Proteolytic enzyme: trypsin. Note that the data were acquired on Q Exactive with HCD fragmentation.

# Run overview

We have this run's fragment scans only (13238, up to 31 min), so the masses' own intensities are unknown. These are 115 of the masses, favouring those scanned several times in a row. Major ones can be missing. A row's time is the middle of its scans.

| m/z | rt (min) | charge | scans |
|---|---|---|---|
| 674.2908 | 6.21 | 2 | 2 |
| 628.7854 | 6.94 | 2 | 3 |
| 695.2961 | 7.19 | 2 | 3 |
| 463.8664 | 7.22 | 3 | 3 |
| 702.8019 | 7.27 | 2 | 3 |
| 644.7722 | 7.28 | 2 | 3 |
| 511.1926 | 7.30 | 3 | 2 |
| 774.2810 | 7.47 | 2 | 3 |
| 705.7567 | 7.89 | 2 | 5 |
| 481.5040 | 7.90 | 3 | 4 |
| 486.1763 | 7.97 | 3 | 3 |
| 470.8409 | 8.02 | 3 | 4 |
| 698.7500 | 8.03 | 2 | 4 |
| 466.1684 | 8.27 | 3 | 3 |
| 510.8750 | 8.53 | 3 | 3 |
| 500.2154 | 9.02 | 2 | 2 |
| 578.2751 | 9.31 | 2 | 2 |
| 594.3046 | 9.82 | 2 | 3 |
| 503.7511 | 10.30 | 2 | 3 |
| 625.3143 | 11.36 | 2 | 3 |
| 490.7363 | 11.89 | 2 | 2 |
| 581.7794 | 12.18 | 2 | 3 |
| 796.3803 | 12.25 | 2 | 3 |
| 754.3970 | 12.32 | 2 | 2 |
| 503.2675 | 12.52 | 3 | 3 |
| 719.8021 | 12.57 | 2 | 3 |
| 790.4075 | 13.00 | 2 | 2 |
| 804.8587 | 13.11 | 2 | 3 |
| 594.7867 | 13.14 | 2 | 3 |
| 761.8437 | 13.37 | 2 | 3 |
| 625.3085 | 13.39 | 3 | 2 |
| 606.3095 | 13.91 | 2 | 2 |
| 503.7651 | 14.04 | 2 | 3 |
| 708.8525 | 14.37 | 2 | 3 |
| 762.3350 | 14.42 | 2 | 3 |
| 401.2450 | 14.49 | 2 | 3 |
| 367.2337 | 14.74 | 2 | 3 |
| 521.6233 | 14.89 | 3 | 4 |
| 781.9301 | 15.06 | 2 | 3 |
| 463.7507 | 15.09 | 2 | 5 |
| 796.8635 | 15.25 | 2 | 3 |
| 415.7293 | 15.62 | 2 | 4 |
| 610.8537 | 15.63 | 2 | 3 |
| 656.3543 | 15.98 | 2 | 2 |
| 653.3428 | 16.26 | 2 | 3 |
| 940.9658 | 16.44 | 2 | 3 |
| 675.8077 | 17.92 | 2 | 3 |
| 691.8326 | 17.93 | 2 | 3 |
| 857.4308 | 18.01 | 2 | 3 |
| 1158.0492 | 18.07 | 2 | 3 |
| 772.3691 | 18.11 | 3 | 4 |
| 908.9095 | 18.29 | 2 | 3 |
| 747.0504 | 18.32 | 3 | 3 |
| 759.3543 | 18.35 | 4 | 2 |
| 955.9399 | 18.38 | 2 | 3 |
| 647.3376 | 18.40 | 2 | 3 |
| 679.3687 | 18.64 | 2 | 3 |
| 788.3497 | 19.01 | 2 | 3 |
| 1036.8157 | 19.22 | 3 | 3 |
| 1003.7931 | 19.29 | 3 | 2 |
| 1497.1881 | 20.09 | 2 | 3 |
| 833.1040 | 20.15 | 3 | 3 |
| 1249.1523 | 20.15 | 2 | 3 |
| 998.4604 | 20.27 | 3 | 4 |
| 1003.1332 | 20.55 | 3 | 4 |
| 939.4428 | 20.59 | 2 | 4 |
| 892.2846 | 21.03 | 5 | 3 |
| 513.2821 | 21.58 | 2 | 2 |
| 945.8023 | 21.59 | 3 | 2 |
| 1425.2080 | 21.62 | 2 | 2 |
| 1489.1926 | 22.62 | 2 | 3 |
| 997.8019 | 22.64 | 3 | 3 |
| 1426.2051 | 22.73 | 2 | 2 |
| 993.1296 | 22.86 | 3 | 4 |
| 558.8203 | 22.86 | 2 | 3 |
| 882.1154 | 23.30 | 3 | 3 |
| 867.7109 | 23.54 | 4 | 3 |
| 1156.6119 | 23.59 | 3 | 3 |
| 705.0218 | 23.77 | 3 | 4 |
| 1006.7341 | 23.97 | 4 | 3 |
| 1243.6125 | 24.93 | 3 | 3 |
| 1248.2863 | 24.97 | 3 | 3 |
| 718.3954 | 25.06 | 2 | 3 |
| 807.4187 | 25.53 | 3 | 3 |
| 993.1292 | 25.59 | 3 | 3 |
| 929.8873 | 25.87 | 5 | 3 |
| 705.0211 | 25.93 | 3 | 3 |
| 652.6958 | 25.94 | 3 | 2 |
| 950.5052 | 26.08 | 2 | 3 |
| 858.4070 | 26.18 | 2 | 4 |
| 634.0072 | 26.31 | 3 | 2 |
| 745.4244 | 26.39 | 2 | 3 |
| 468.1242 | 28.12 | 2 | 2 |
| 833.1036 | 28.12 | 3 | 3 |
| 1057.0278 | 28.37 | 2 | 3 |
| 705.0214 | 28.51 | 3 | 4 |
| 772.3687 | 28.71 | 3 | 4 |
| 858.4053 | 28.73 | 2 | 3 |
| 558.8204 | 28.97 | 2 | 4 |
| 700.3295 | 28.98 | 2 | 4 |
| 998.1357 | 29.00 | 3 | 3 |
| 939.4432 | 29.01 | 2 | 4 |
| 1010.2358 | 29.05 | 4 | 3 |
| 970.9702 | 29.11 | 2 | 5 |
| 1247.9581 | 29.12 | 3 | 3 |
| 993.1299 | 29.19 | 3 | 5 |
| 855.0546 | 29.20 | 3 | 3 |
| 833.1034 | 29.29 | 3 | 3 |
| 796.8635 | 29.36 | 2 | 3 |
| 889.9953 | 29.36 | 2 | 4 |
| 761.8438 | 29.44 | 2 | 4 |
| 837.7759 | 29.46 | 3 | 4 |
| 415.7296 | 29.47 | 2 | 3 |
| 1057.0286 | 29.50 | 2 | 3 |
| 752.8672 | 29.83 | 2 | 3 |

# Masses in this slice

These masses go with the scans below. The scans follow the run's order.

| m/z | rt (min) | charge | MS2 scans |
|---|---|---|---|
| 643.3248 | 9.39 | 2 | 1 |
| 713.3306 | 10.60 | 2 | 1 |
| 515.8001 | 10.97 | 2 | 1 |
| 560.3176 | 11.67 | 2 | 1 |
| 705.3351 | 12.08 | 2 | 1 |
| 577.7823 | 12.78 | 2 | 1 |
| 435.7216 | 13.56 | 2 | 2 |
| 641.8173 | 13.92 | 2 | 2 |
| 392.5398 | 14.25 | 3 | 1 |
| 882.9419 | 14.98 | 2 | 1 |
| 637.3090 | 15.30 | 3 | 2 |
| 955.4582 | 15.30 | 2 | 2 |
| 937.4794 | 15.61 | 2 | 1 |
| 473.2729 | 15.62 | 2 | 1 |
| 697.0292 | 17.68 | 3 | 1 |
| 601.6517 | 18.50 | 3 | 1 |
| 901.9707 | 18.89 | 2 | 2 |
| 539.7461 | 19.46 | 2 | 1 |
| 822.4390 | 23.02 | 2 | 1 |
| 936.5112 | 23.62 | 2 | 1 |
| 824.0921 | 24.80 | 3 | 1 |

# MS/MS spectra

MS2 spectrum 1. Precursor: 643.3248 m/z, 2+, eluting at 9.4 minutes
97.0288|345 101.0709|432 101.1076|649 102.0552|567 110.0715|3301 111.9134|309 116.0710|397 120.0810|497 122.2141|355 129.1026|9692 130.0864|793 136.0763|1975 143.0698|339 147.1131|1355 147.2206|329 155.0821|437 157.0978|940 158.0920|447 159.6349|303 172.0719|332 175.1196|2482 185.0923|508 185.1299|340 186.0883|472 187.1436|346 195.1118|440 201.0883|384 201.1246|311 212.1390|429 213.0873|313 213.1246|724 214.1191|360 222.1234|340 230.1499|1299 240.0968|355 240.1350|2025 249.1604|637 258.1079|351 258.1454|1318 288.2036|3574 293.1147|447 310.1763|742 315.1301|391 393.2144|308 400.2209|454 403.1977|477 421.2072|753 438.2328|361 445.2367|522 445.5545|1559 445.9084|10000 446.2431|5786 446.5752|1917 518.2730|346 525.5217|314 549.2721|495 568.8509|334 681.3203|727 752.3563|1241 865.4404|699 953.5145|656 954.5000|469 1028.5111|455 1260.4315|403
Possible identities:
* VTGYAIYADGQK | moderate, 70%
* VTGYIAYADGQK | very weak, 5%
Ion assignments, assuming the first: 129.10 is y1-H2O+, 240.14 is b3-H2O+, 136.08 is imm. Y, 147.11 is y1+, 258.15 is b3+, 230.15 is a3+, 130.09 is y1-NH3+, 421.21 is b4+, 681.32 is y6+, 865.44 is y8+, 101.11 is imm. K, 403.20 is b4-H2O+, 1028.51 is y9+, 101.07 is imm. Q, 201.12 is b2+, 393.21 is a4+

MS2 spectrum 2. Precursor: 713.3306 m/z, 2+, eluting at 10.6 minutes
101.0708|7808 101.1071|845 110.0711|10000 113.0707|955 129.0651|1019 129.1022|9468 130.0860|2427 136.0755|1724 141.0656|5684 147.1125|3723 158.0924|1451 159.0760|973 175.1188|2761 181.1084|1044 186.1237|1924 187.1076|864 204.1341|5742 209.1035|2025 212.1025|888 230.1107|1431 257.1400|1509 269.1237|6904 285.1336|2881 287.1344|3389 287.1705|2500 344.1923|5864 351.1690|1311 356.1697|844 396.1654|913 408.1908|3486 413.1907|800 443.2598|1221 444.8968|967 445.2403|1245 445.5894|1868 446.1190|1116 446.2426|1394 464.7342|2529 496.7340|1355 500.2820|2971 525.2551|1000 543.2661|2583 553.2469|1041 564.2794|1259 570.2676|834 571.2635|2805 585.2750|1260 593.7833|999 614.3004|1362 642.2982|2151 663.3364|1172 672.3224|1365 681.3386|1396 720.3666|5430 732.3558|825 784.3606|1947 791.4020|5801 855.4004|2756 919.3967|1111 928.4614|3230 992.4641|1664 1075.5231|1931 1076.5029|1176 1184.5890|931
Possible identities:
* GTQFHAGYGVGM(ox)GK | very strong, 99%
Ion assignments: 110.07 is imm. H, 129.10 is y1-H2O+, 101.07 is imm. Q, 269.12 is b3-H2O+, 344.19 is y4-CH4SO+, 791.40 is y9-CH4SO+, 204.13 is y2+, 141.07 is b2-H2O+, 720.37 is y8-CH4SO+, 147.11 is y1+, 408.19 is y4+, 287.13 is b3+, 928.46 is y10-CH4SO+, 500.28 is y6-CH4SO+, 285.13 is FH internal, 571.26 is b5+, 855.40 is y9+, 543.27 is a5+, 464.73 is y10-CH4SO++, 287.17 is y3-CH4SO+, 130.09 is y1-NH3+, 642.30 is b6+, 209.10 is HA internal, 784.36 is y8+, 1075.52 is y11-CH4SO+, 186.12 is y2-H2O+, 136.08 is imm. Y, 992.46 is y10+, 257.14 is FH-CO internal, 230.11 is TQ internal, 614.30 is a6+, 496.73 is y10++, 351.17 is y3+, 564.28 is y6+, 443.26 is y5-CH4SO+, 919.40 is b9+, 181.11 is HA-CO internal, 553.25 is b5-H2O+, 129.07 is AG internal, 159.08 is b2+, 212.10 is TQ-H2O internal, 187.11 is y2-NH3+, 101.11 is imm. K, 356.17 is FHA internal, 570.27 is y11++, 413.19 is QFH internal

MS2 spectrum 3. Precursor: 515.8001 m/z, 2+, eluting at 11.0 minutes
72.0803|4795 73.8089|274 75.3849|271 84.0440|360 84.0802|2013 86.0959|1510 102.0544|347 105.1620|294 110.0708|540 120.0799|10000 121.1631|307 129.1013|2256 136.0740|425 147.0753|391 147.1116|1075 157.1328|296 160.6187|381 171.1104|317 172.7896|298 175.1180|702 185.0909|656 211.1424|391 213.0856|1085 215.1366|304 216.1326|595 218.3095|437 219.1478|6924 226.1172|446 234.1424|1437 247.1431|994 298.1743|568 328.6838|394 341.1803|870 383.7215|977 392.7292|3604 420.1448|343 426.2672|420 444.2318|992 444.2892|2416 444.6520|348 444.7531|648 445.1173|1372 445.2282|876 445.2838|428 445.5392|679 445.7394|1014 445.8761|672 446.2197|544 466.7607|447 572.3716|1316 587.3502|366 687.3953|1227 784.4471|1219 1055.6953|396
Possible identities:
* VFPDKPISK | very strong, 99%
Ion assignments: 120.08 is imm. F, 219.15 is a2+, 72.08 is imm. V, 392.73 is y7++, 129.10 is y1-H2O+, 84.08 is imm. K-NH3, 86.10 is imm. L/I, 234.14 is y2+, 572.37 is y5+, 687.40 is y6+, 784.45 is y7+, 213.09 is PD internal, 147.11 is y1+, 247.14 is b2+, 383.72 is y7-H2O++, 341.18 is PDK internal, 185.09 is PD-CO internal, 216.13 is y2-H2O+, 298.17 is PIS internal, 426.27 is y4-H2O+, 211.14 is PI internal

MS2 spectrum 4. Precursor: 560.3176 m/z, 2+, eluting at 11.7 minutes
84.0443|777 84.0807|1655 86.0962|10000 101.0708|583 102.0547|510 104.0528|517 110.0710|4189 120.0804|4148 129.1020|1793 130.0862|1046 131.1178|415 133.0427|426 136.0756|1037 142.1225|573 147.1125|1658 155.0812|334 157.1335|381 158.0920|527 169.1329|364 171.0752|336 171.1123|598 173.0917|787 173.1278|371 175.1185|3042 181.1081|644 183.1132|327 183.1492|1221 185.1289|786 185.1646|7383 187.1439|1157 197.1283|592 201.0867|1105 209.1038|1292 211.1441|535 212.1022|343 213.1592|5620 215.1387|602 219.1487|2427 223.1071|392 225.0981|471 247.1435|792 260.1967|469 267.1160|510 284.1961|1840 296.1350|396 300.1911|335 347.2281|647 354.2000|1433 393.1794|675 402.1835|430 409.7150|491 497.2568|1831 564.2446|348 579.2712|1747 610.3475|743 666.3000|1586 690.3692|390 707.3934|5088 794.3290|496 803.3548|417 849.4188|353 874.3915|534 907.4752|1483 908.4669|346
Possible identities:
* VIAEPLGGAHR | very strong, 99%
Ion assignments: 86.10 is imm. L/I, 185.16 is a2+, 213.16 is b2+, 707.39 is y7+, 110.07 is imm. H, 175.12 is y1+, 284.20 is b3+, 497.26 is y5+, 907.48 is y9+, 354.20 is y7++, 209.10 is AH internal, 183.15 is PL-CO internal, 201.09 is AE internal, 173.09 is AE-CO internal, 185.13 is IA internal, 84.04 is imm. E-H2O, 181.11 is AH-CO internal, 171.11 is LG internal, 211.14 is PL internal, 158.09 is y1-NH3+, 102.05 is imm. E, 409.72 is y8-H2O++, 690.37 is y7-NH3+, 157.13 is IA-CO internal

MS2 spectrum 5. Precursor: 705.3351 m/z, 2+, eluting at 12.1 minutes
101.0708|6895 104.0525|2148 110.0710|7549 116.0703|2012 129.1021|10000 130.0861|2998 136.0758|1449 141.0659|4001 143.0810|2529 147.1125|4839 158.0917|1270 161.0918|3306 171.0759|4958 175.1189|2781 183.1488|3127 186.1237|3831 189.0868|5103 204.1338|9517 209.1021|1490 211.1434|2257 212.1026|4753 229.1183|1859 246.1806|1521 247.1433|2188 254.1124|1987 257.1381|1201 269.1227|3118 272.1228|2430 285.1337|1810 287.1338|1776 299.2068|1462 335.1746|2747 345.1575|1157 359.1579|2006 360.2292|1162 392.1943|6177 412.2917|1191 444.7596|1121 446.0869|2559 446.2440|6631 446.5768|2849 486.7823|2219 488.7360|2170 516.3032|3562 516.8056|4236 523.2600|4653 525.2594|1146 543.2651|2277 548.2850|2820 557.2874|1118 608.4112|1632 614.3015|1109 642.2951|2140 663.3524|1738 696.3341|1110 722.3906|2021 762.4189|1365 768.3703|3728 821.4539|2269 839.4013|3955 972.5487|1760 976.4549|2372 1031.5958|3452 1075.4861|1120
Compared with scan 2, the neutral mass is about 15.99 Da lighter. Shared peaks include that scan's b3+, b6+, y1+ and y2+. Shifted by that mass: scan 2's y3+ to 335.17, y4+ to 392.19, y6+ to 548.29, y8+ to 768.37, y9+ to 839.40.
Possible identities:
* GTQFHAGYGVGMGK | very strong, 99%
Ion assignments: 129.10 is y1-H2O+, 204.13 is y2+, 110.07 is imm. H, 101.07 is imm. Q, 392.19 is y4+, 147.11 is y1+, 141.07 is b2-H2O+, 839.40 is y9+, 186.12 is y2-H2O+, 768.37 is y8+, 269.12 is b3-H2O+, 130.09 is y1-NH3+, 548.29 is y6+, 335.17 is y3+, 976.45 is y10+, 488.74 is y10++, 104.05 is imm. M, 642.30 is b6+, 287.13 is b3+, 136.08 is imm. Y, 345.16 is GVGM internal, 1075.49 is b11+, 696.33 is parent-H2O++, 614.30 is a6+

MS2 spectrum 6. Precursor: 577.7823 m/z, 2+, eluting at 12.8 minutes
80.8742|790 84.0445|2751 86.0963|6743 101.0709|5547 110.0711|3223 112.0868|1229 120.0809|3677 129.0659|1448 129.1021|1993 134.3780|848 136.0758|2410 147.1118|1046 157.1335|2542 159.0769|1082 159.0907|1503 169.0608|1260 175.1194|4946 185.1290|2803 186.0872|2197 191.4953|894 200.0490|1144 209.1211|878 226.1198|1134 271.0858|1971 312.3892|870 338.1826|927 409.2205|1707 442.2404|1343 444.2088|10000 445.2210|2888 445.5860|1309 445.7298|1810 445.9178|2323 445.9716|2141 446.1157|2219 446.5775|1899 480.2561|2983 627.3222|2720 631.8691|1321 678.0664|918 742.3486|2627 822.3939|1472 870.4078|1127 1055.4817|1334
Possible identities:
* VGQQDFAAYR | very strong, 99%
Ion assignments: 101.07 is imm. Q, 175.12 is y1+, 120.08 is imm. F, 480.26 is y4+, 84.04 is imm. Q-NH3, 627.32 is y5+, 742.35 is y6+, 136.08 is imm. Y, 129.10 is a2+, 409.22 is y3+, 1055.48 is y9+, 112.09 is imm. R-NH3, 870.41 is y7+, 338.18 is y2+

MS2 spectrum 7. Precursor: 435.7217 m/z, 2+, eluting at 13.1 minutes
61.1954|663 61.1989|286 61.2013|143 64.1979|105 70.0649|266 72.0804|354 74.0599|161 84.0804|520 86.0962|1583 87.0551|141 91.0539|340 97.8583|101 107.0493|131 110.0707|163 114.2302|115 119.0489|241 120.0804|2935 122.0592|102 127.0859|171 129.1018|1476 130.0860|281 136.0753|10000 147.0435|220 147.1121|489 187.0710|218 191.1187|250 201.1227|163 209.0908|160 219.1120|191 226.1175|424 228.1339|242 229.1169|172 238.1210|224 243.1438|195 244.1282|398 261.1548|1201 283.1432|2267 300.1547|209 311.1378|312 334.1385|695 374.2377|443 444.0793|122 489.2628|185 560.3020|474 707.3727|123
Possible identities:
* YFADLNK | very strong, 99%
Ion assignments: 136.08 is imm. Y, 120.08 is imm. F, 283.14 is a2+, 86.10 is imm. L/I, 129.10 is y1-H2O+, 261.15 is y2+, 334.14 is FAD internal, 84.08 is imm. K-NH3, 147.11 is y1+, 560.30 is y5+, 374.24 is y3+, 244.13 is y2-NH3+, 311.14 is b2+, 130.09 is y1-NH3+, 191.12 is FA-CO internal, 228.13 is LN internal, 187.07 is AD internal, 300.15 is ADL internal, 243.14 is y2-H2O+, 219.11 is FA internal, 489.26 is y4+, 229.12 is DL internal, 201.12 is DL-CO internal, 87.06 is imm. N, 707.37 is y6+

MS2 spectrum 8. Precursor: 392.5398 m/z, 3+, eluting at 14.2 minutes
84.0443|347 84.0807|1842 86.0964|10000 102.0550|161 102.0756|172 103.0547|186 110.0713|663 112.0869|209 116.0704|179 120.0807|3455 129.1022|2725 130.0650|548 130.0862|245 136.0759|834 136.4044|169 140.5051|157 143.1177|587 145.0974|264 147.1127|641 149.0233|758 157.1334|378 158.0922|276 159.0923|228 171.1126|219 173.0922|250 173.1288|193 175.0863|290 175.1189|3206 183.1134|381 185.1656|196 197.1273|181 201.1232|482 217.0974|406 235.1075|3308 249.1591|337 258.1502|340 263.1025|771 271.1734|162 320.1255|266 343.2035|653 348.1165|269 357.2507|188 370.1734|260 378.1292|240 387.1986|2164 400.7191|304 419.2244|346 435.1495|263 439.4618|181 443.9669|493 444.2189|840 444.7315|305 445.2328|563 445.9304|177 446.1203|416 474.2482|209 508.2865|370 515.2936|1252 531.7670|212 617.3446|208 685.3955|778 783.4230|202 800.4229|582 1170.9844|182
Possible identities:
* IDFDGIKPDR | very strong, 99%
Ion assignments: 86.10 is imm. L/I, 120.08 is imm. F, 235.11 is DF-CO internal, 175.12 is y1+, 387.20 is y3+, 84.08 is imm. K-NH3, 515.29 is y4+, 685.40 is y6+, 263.10 is DF internal, 343.20 is y6++, 143.12 is GI-CO internal, 800.42 is y7+, 201.12 is a2+, 258.15 is y4++, 400.72 is y7++, 158.09 is y1-NH3+, 320.13 is FDG internal, 435.15 is DFDG internal, 370.17 is y3-NH3+, 378.13 is DFD internal, 171.11 is GI internal, 531.77 is y9++, 474.25 is y8++, 112.09 is imm. R-NH3

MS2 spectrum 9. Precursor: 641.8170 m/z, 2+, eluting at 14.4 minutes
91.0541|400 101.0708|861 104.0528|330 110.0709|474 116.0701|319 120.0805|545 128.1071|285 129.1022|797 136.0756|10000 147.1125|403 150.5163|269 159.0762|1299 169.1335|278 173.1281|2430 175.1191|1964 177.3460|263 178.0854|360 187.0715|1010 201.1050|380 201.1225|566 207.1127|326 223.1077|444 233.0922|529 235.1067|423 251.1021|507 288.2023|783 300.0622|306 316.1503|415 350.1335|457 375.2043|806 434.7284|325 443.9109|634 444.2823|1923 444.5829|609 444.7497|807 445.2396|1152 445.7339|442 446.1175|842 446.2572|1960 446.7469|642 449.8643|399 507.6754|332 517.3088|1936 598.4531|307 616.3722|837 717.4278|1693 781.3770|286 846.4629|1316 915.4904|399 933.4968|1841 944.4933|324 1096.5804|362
Possible identities:
* DAYSQ(deam)TVTQLR | very strong, 99%
Ion assignments: 136.08 is imm. Y, 173.13 is TV-CO internal, 175.12 is y1+, 517.31 is y4+, 933.50 is y8+, 717.43 is y6+, 846.46 is y7+, 159.08 is a2+, 187.07 is b2+, 101.07 is imm. Q, 616.37 is y5+, 288.20 is y2+, 201.12 is TV internal, 233.09 is YS-H2O internal, 251.10 is YS internal, 350.13 is b3+, 223.11 is YS-CO internal, 235.11 is AY internal, 915.49 is y8-H2O+, 207.11 is AY-CO internal

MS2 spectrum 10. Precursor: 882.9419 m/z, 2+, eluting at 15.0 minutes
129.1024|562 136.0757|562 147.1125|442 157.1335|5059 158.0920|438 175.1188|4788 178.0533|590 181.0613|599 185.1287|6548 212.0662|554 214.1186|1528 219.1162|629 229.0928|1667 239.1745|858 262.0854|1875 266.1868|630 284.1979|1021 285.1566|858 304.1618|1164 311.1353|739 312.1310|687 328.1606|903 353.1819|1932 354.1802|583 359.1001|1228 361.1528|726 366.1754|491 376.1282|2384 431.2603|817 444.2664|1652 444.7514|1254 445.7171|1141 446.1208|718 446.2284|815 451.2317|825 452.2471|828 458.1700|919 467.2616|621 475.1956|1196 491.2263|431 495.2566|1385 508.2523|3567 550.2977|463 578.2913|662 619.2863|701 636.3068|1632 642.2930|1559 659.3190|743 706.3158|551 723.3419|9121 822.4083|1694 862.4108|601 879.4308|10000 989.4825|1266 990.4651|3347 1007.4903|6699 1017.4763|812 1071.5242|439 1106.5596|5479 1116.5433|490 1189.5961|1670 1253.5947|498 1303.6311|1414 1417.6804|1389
Possible identities:
* ALVNNM(ox)VQGVSQGFER | very strong, 99%
Ion assignments: 879.43 is y8+, 723.34 is y6+, 1007.49 is y9+, 185.13 is b2+, 1106.56 is y10+, 157.13 is a2+, 175.12 is y1+, 508.25 is y4+, 990.47 is y9-NH3+, 376.13 is NNM(ox) internal, 262.09 is NM(ox) internal, 822.41 is y7+, 1189.60 is y11-CH4SO+, 229.09 is NN internal, 636.31 is y5+, 642.29 is b6-NH3+, 214.12 is VN internal, 1303.63 is y12-CH4SO+, 1417.68 is y13-CH4SO+, 495.26 is b5-NH3+, 989.48 is y9-H2O+, 475.20 is VNNM(ox) internal, 304.16 is y2+, 284.20 is b3+, 328.16 is VNN internal, 285.16 is VQG internal, 451.23 is y3+, 659.32 is b6+, 361.15 is NM(ox)V internal, 619.29 is y5-NH3+, 266.19 is b3-H2O+, 862.41 is y8-NH3+, 706.32 is y6-NH3+, 1253.59 is y11+, 158.09 is y1-NH3+, 491.23 is y4-NH3+

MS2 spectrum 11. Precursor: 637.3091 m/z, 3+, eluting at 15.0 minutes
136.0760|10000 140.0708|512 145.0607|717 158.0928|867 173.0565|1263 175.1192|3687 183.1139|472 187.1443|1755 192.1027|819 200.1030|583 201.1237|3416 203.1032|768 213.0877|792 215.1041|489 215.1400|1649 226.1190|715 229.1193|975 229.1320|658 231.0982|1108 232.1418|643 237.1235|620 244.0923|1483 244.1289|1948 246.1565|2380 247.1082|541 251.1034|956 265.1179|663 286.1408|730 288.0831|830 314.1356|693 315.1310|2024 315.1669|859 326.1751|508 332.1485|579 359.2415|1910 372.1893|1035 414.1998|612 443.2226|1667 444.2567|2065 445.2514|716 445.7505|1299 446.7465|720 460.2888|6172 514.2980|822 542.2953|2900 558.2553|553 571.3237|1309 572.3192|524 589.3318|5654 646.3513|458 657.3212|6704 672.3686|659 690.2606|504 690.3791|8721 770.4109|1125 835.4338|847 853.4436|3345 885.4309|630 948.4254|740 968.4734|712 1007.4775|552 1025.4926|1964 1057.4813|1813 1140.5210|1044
Possible identities:
* KDGAAVDIDGDYTETLAR | very strong, 99%
Ion assignments: 136.08 is imm. Y, 690.38 is y6+, 657.32 is b7+, 460.29 is y4+, 589.33 is y5+, 175.12 is y1+, 201.12 is DI-CO internal, 853.44 is y7+, 542.30 is b6+, 246.16 is y2+, 315.13 is DGAA internal, 1025.49 is y9+, 244.13 is b2+, 359.24 is y3+, 1057.48 is b11+, 187.14 is TL-CO internal, 443.22 is b5+, 215.14 is TL internal, 244.09 is DGA internal, 571.32 is y5-H2O+, 173.06 is DG internal, 770.41 is b8+, 231.10 is TE internal, 1140.52 is y10+, 372.19 is b4+, 229.12 is DI internal, 158.09 is y1-NH3+, 835.43 is y7-H2O+, 288.08 is DGD internal, 514.30 is a6+, 213.09 is TE-H2O internal, 203.10 is TE-CO internal, 286.14 is AVD internal, 145.06 is DG-CO internal, 226.12 is b2-H2O+, 968.47 is y8+, 314.14 is TET-H2O internal, 265.12 is YT internal, 672.37 is y6-H2O+, 229.13 is y2-NH3+, 885.43 is b9+, 237.12 is YT-CO internal, 200.10 is GAA internal, 332.15 is TET internal, 1007.48 is y9-H2O+, 247.11 is YT-H2O internal, 215.10 is VD internal

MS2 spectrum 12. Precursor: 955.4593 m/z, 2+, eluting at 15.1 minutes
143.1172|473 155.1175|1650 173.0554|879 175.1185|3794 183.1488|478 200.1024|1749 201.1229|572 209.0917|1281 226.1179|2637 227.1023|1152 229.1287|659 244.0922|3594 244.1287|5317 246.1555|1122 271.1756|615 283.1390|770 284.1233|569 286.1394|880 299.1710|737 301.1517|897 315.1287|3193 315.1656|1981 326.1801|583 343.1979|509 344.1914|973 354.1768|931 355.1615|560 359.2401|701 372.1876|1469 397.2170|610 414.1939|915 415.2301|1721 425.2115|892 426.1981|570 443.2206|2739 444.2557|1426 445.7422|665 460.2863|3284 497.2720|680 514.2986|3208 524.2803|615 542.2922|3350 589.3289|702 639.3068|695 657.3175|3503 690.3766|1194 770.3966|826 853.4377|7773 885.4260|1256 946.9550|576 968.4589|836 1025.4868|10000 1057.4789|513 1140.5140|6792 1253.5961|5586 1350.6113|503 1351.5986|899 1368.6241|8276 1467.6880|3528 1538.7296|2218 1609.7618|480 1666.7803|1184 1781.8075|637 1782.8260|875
Same neutral mass as scan 11, at another charge and at about the same time. The peaks in common include scan 11's y3+, y4+, y5+, y6+, y7+, y8+, y9+ and y10+.
Possible identities:
* KDGAAVDIDGDYTETLAR | very strong, 99%
Ion assignments: 1025.49 is y9+, 1368.62 is y12+, 853.44 is y7+, 1140.51 is y10+, 1253.60 is y11+, 244.13 is b2+, 175.12 is y1+, 244.09 is DGA internal, 1467.69 is y13+, 657.32 is b7+, 542.29 is b6+, 460.29 is y4+, 514.30 is a6+, 315.13 is DGAA internal, 443.22 is b5+, 226.12 is b2-H2O+, 1538.73 is y14+, 200.10 is GAA internal, 415.23 is a5+, 372.19 is b4+, 885.43 is b9+, 690.38 is y6+, 1666.78 is y16+, 227.10 is b2-NH3+, 246.16 is y2+, 344.19 is a4+, 354.18 is b4-H2O+, 1351.60 is y12-NH3+, 301.15 is b3+, 425.21 is b5-H2O+, 286.14 is AVD internal, 173.06 is DG internal, 1782.83 is y17+ M+1, 968.46 is y8+, 770.40 is b8+, 283.14 is b3-H2O+, 299.17 is GAAV internal, 589.33 is y5+, 359.24 is y3+, 639.31 is b7-H2O+, 229.13 is y2-NH3+, 1781.81 is y17+, 524.28 is b6-H2O+, 426.20 is b5-NH3+, 284.12 is b3-NH3+, 355.16 is b4-NH3+, 1057.48 is b11+, 1350.61 is y12-H2O+, 1609.76 is y15+

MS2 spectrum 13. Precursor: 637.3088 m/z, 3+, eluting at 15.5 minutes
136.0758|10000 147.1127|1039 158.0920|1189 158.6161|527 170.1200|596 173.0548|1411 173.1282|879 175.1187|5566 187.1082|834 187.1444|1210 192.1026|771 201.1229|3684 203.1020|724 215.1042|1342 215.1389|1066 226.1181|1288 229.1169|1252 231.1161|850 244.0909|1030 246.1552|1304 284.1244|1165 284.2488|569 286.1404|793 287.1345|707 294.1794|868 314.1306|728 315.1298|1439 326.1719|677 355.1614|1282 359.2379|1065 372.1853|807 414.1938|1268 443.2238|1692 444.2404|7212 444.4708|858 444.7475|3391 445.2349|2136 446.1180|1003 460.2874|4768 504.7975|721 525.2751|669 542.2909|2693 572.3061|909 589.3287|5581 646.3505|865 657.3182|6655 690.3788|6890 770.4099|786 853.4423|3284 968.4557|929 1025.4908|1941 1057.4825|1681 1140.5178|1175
Same neutral mass as scan 12, at another charge and at about the same time. Shared peaks include that scan's y3+, y4+, y5+, y6+, y7+, y8+, y9+ and y10+.
Possible identities:
* KDGAAVDIDGDYTETLAR | very strong, 99%
Ion assignments: 136.08 is imm. Y, 690.38 is y6+, 657.32 is b7+, 589.33 is y5+, 175.12 is y1+, 460.29 is y4+, 201.12 is DI-CO internal, 853.44 is y7+, 542.29 is b6+, 1025.49 is y9+, 443.22 is b5+, 1057.48 is b11+, 315.13 is DGAA internal, 173.05 is DG internal, 215.10 is VD internal, 246.16 is y2+, 226.12 is b2-H2O+, 355.16 is b4-NH3+, 229.12 is DI internal, 187.14 is TL-CO internal, 158.09 is y1-NH3+, 1140.52 is y10+, 284.12 is b3-NH3+, 215.14 is TL internal, 359.24 is y3+, 244.09 is DGA internal, 968.46 is y8+, 572.31 is y5-NH3+, 187.11 is VD-CO internal, 372.19 is b4+, 286.14 is AVD internal, 770.41 is b8+, 525.28 is b6-NH3+

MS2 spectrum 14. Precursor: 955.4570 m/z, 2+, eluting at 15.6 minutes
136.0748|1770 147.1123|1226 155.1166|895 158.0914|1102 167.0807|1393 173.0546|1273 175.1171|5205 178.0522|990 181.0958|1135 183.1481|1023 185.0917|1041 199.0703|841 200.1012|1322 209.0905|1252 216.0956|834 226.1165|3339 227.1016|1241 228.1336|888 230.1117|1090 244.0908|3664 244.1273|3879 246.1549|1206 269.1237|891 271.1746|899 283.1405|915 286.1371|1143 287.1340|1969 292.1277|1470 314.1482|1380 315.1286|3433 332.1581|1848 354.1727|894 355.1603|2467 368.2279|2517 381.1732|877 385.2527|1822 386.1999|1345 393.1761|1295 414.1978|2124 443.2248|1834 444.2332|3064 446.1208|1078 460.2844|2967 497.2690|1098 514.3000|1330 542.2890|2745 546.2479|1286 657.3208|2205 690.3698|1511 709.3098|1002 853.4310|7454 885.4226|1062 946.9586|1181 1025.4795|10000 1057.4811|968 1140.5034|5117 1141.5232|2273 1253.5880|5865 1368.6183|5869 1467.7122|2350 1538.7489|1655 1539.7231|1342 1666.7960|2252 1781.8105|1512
Same precursor as scan 12. The peaks in common include scan 12's y9+, y10+, y11+, y12+, y13+, y14+, y16+ and y17+.
Possible identities:
* KDGAAVDIDGDYTETLAR | very strong, 99%
Ion assignments: 1025.48 is y9+, 853.43 is y7+, 1368.62 is y12+, 1253.59 is y11+, 175.12 is y1+, 1140.50 is y10+, 244.13 is b2+, 244.09 is DGA internal, 315.13 is DGAA internal, 226.12 is b2-H2O+, 460.28 is y4+, 542.29 is b6+, 355.16 is b4-NH3+, 1467.71 is y13+, 1666.80 is y16+, 657.32 is b7+, 443.22 is b5+, 136.07 is imm. Y, 1538.75 is y14+, 1781.81 is y17+, 690.37 is y6+, 200.10 is GAA internal, 173.05 is DG internal, 227.10 is b2-NH3+, 246.15 is y2+, 946.96 is parent-NH3++, 286.14 is AVD internal, 158.09 is y1-NH3+, 885.42 is b9+, 1057.48 is b11+, 283.14 is b3-H2O+, 354.17 is b4-H2O+

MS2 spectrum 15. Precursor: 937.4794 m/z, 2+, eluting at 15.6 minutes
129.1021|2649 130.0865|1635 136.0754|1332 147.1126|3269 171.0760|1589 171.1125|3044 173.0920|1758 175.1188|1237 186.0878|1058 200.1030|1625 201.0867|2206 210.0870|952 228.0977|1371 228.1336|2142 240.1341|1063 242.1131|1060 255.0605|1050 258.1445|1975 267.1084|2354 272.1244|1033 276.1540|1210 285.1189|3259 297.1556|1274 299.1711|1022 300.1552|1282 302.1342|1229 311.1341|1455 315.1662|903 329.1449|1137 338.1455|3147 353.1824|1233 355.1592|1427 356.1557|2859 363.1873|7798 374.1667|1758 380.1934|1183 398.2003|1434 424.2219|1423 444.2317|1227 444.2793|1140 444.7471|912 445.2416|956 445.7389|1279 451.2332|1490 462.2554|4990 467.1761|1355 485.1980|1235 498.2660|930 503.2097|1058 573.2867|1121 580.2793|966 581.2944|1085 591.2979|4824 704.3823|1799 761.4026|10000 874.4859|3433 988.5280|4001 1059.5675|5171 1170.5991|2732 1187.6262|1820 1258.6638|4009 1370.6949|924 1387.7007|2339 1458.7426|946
Possible identities:
* IGGSTAEAQANIGLEVSEK | very strong, 99%
Ion assignments: 761.40 is y7+, 363.19 is y3+, 1059.57 is y10+, 462.26 is y4+, 591.30 is y5+, 1258.66 is y12+, 988.53 is y9+, 874.49 is y8+, 147.11 is y1+, 171.11 is b2+, 1170.60 is y11-NH3+, 129.10 is y1-H2O+, 1387.70 is y13+, 201.09 is AE internal, 228.13 is b3+, 258.14 is y2-H2O+, 1187.63 is y11+, 704.38 is y6+, 173.09 is TA internal, 130.09 is y1-NH3+, 200.10 is AQ internal, 311.13 is EAQ-H2O internal, 398.20 is b5-H2O+, 300.16 is GLE internal, 297.16 is b4-H2O+, 302.13 is TAE internal, 276.15 is y2+, 329.14 is EAQ internal, 573.29 is y5-H2O+, 186.09 is AN internal, 272.12 is AEA internal, 299.17 is ANI internal, 1458.74 is y14+, 315.17 is b4+

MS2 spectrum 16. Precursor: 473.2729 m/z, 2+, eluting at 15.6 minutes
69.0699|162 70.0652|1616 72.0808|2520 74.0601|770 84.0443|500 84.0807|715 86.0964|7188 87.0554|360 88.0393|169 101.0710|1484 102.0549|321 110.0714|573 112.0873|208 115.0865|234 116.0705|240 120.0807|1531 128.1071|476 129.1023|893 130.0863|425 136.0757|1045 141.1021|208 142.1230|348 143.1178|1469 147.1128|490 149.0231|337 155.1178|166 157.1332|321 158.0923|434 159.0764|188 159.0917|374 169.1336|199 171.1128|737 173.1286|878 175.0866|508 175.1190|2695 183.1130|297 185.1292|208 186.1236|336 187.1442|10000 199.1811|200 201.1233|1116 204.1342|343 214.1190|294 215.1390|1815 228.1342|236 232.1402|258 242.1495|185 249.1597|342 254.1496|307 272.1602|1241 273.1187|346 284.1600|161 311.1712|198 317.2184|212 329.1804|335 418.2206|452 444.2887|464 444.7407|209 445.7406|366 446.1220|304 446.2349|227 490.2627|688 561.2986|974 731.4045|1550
Possible identities:
* TLGLSAIDR | strong, 95%
Ion assignments: 187.14 is a2+, 86.10 is imm. L/I, 175.12 is y1+, 215.14 is b2+, 731.40 is y7+, 143.12 is LG-CO internal, 272.16 is b3+, 201.12 is LS internal, 561.30 is y5+, 173.13 is LS-CO internal, 74.06 is a1+, 171.11 is LG internal, 158.09 is y1-NH3+, 273.12 is y2-NH3+, 329.18 is y6-NH3++, 157.13 is AI-CO internal, 254.15 is b3-H2O+, 183.11 is LS-H2O internal, 112.09 is imm. R-NH3, 185.13 is AI internal, 159.08 is SA internal, 88.04 is imm. D

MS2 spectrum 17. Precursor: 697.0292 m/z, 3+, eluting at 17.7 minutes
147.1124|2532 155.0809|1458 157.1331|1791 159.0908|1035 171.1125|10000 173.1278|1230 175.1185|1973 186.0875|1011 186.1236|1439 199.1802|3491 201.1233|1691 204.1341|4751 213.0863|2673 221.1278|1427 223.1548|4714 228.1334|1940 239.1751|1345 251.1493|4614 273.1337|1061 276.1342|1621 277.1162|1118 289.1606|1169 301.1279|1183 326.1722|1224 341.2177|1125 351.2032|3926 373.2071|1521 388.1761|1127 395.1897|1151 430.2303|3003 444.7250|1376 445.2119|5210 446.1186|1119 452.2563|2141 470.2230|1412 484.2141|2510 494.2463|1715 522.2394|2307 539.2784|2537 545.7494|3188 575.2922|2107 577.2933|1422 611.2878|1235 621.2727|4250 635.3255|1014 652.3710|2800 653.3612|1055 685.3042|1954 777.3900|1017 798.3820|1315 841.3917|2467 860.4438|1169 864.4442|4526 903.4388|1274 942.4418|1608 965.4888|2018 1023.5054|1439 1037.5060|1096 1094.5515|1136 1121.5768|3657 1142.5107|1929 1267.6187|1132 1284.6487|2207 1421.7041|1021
Possible identities:
* VALGGAQAHYGVTPDLSTFGK | very strong, 99%
Ion assignments: 171.11 is b2+, 204.13 is y2+, 864.44 is y8+, 351.20 is y3+, 1121.58 is y11+, 652.37 is y6+, 539.28 is y5+, 147.11 is y1+, 1284.65 is y12+, 452.26 is y4+, 965.49 is y9+, 228.13 is LGG internal, 186.12 is y2-H2O+, 903.44 is y18++, 326.17 is PDL internal, 1267.62 is y12-NH3+, 341.22 is b4+, 1421.70 is y13+, 186.09 is GGA internal

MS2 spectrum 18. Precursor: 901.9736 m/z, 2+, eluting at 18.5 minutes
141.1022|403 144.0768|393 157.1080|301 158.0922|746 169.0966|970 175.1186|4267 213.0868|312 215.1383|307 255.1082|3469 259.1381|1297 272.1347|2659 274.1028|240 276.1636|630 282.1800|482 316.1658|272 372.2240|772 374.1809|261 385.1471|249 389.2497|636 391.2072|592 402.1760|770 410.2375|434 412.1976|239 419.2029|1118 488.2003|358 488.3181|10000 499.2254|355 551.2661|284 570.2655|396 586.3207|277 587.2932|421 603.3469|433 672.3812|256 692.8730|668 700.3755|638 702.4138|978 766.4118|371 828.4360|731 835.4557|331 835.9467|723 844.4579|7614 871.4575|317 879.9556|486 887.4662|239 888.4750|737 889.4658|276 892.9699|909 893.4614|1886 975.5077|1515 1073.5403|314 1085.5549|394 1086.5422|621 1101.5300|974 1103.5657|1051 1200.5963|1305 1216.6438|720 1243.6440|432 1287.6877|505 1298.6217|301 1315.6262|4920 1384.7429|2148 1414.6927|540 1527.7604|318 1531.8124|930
Possible identities:
* DRFPALQSGEVDVLTR | very strong, 99%
Ion assignments: 488.32 is y4+, 844.46 is y15++, 1315.63 is b12+, 175.12 is y1+, 255.11 is b2-NH3+, 272.13 is b2+, 1384.74 is y13+, 893.46 is parent-NH3++, 975.51 is y9+, 1200.60 is b11+, 259.14 is y2-NH3+, 419.20 is b3+, 1103.57 is y10+, 702.41 is y6+, 1101.53 is b10+, 169.10 is PA internal, 1531.81 is y14+, 892.97 is parent-H2O++, 372.22 is y3-NH3+, 402.18 is b3-NH3+, 158.09 is y1-NH3+, 888.48 is y8+, 828.44 is b7+, 835.95 is y15-NH3++, 1216.64 is y11+, 692.87 is y13++, 700.38 is b6+, 389.25 is y3+, 276.16 is y2+, 1086.54 is y10-NH3+, 391.21 is a3+, 1414.69 is b13+, 1287.69 is y12+, 282.18 is PAL internal, 410.24 is PALQ internal, 603.35 is y5+, 587.29 is b5+, 141.10 is PA-CO internal, 570.27 is b5-NH3+, 1085.55 is y10-H2O+, 766.41 is y14++, 499.23 is b4-NH3+, 835.46 is y15-H2O++, 871.46 is y8-NH3+, 1073.54 is a10+, 215.14 is LT internal, 157.11 is y1-H2O+, 551.27 is b10++, 586.32 is y5-NH3+, 316.17 is FPA internal, 672.38 is a6+, 274.10 is SGE internal

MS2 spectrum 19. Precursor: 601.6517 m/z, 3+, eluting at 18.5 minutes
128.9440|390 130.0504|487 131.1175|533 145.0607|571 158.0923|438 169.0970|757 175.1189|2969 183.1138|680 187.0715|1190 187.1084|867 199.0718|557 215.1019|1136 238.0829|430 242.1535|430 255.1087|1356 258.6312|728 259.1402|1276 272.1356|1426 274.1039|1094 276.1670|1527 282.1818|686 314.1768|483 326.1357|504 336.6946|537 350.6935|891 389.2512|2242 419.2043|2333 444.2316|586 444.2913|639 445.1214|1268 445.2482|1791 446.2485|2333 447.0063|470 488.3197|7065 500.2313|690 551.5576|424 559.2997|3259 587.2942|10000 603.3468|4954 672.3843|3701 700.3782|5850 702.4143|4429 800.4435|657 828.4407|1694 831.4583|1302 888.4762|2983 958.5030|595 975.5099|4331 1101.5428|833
Same neutral mass as scan 18, in a different charge state and at about the same time. Shared peaks include scan 18's y1+, y2+, y3+, y4+, y5+, y6+, y8+ and y9+.
Possible identities:
* DRFPALQSGEVDVLTR | very strong, 99%
Ion assignments: 587.29 is b5+, 488.32 is y4+, 700.38 is b6+, 603.35 is y5+, 702.41 is y6+, 975.51 is y9+, 672.38 is a6+, 559.30 is a5+, 888.48 is y8+, 175.12 is y1+, 419.20 is b3+, 389.25 is y3+, 828.44 is b7+, 276.17 is y2+, 272.14 is b2+, 255.11 is b2-NH3+, 831.46 is y7+, 259.14 is y2-NH3+, 187.07 is GE internal, 215.10 is VD internal, 274.10 is SGE internal, 350.69 is b6++, 187.11 is VD-CO internal, 1101.54 is b10+, 169.10 is PA internal, 258.63 is b4++, 282.18 is PAL internal, 800.44 is a7+, 145.06 is SG internal, 158.09 is y1-NH3+

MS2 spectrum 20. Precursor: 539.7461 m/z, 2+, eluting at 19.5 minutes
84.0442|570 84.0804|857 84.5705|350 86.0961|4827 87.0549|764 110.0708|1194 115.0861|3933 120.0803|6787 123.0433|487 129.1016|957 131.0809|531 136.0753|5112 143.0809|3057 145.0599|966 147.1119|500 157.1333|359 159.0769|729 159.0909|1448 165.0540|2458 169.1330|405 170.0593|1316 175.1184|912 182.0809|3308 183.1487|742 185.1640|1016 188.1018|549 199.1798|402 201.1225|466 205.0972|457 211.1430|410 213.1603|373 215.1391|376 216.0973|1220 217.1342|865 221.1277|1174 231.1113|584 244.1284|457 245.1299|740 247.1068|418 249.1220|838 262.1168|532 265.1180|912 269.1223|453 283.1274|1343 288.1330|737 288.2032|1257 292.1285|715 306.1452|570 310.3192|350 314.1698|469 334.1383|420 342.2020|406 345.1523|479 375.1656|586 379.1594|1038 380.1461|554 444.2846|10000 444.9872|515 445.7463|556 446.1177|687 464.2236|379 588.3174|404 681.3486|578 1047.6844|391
Possible identities: unassigned

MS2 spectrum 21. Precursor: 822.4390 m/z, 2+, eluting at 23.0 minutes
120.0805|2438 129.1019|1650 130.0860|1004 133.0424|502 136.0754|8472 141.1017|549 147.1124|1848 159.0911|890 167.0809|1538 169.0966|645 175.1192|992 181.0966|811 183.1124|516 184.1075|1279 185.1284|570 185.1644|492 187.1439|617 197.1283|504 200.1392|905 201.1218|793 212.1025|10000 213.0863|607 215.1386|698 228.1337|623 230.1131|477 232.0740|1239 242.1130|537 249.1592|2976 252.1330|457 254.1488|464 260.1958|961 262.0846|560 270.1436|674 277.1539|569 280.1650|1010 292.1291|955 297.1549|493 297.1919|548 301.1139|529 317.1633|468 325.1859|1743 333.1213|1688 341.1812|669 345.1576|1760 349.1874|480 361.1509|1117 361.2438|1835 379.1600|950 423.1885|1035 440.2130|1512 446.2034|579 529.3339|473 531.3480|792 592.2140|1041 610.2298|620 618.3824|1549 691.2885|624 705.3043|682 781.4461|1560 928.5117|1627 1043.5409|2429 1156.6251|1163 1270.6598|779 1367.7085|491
Possible identities: no peptide assigned

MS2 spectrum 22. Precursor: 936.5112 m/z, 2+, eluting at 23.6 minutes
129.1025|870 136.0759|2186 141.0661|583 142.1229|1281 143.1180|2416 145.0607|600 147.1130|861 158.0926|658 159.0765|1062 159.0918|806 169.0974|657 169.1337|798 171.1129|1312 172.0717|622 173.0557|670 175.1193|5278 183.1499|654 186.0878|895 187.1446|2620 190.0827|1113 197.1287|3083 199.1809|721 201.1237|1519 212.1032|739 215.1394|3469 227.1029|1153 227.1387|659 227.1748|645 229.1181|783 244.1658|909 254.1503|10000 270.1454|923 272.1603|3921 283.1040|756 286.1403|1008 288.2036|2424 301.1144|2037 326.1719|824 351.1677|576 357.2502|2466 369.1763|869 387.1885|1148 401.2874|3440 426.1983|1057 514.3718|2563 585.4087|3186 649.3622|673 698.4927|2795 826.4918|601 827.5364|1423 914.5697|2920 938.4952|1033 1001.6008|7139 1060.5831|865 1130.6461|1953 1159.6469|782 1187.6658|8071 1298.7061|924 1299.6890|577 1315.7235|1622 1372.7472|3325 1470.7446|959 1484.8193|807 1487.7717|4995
Possible identities:
* ITGLN(deam)GQGESSELALLLR | very strong, 99%
Ion assignments: 254.15 is b3-H2O+, 1187.67 is y11+, 1001.60 is y9+, 175.12 is y1+, 1487.77 is y14+, 272.16 is b3+, 215.14 is b2+, 401.29 is y3+, 1372.75 is y13+, 585.41 is y5+, 197.13 is b2-H2O+, 914.57 is y8+, 698.49 is y6+, 187.14 is a2+, 514.37 is y4+, 288.20 is y2+, 143.12 is GL-CO internal, 301.11 is N(deam)GQ internal, 1130.65 is y10+, 1315.72 is y12+, 201.12 is LN(deam)-CO internal, 827.54 is y7+, 171.11 is GL internal, 387.19 is TGLN(deam) internal, 159.08 is TG internal, 286.14 is GLN(deam) internal, 1470.74 is y14-NH3+, 1298.71 is y12-NH3+, 244.17 is a3+, 186.09 is GQ internal, 229.12 is LN(deam) internal, 199.18 is LL-CO internal, 649.36 is y12-H2O++, 173.06 is N(deam)G internal, 158.09 is y1-NH3+, 227.17 is LL internal, 145.06 is N(deam)G-CO internal, 141.07 is TG-H2O internal

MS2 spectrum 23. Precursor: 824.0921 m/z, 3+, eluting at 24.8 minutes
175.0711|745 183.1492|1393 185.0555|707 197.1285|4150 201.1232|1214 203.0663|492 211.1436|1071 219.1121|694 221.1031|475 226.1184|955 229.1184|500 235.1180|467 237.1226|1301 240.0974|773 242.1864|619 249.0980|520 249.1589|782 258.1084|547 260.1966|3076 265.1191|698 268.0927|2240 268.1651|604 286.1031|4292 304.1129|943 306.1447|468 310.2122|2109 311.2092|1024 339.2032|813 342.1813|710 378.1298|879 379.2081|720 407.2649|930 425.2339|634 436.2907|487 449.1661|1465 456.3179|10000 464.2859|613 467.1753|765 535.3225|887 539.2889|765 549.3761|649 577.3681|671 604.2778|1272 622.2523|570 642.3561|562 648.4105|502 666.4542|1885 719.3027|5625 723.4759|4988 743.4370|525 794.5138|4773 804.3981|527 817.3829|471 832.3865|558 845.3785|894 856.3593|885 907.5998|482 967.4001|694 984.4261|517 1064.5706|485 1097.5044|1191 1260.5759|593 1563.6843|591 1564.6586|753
Possible identities:
* DSTYIQHPPFFDDIAGPLPVIK | strong, 90%
Ion assignments: 456.32 is y4+, 719.30 is PPFFDD internal, 723.48 is y7+, 794.51 is y8+, 286.10 is b3-H2O+, 197.13 is PV internal, 260.20 is y2+, 310.21 is LPV internal, 666.45 is y6+, 449.17 is b4-H2O+, 183.15 is PL-CO internal, 237.12 is TY-CO internal, 604.28 is PPFFD internal, 201.12 is DI-CO internal, 211.14 is PL internal, 226.12 is AGP internal, 304.11 is b3+, 407.26 is PLPV internal, 845.38 is b7+, 378.13 is FDD internal, 339.20 is IAGP internal, 467.18 is b4+, 175.07 is a2+, 379.21 is IQH internal, 342.18 is PPF internal, 185.06 is b2-H2O+, 265.12 is TY internal, 242.19 is y2-H2O+, 268.17 is GPL internal, 1563.68 is b13+, 622.25 is PFFDD internal, 229.12 is DI internal, 203.07 is b2+, 907.60 is y9+, 817.38 is a7+, 235.12 is HP internal

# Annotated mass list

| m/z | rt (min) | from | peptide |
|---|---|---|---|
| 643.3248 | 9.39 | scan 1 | VTGYAIYADGQK (uncertain) |
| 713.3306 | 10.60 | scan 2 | GTQFHAGYGVGM(ox)GK |
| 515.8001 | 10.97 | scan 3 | VFPDKPISK |
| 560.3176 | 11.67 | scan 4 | VIAEPLGGAHR |
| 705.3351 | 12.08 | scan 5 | GTQFHAGYGVGMGK |
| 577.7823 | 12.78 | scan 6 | VGQQDFAAYR |
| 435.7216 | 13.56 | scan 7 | YFADLNK |
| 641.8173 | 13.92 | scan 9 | DAYSQ(deam)TVTQLR |
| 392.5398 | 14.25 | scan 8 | IDFDGIKPDR |
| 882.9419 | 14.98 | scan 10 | ALVNNM(ox)VQGVSQGFER |
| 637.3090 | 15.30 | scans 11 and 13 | KDGAAVDIDGDYTETLAR |
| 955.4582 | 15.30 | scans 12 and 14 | KDGAAVDIDGDYTETLAR |
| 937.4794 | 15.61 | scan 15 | IGGSTAEAQANIGLEVSEK |
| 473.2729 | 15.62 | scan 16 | TLGLSAIDR |
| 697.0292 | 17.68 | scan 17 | VALGGAQAHYGVTPDLSTFGK |
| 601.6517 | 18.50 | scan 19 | DRFPALQSGEVDVLTR |
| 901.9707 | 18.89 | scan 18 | DRFPALQSGEVDVLTR |
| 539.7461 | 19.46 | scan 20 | unlabelled |
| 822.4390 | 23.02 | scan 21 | unlabelled |
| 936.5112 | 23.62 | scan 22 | ITGLN(deam)GQGESSELALLLR |
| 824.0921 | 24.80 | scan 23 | DSTYIQHPPFFDDIAGPLPVIK |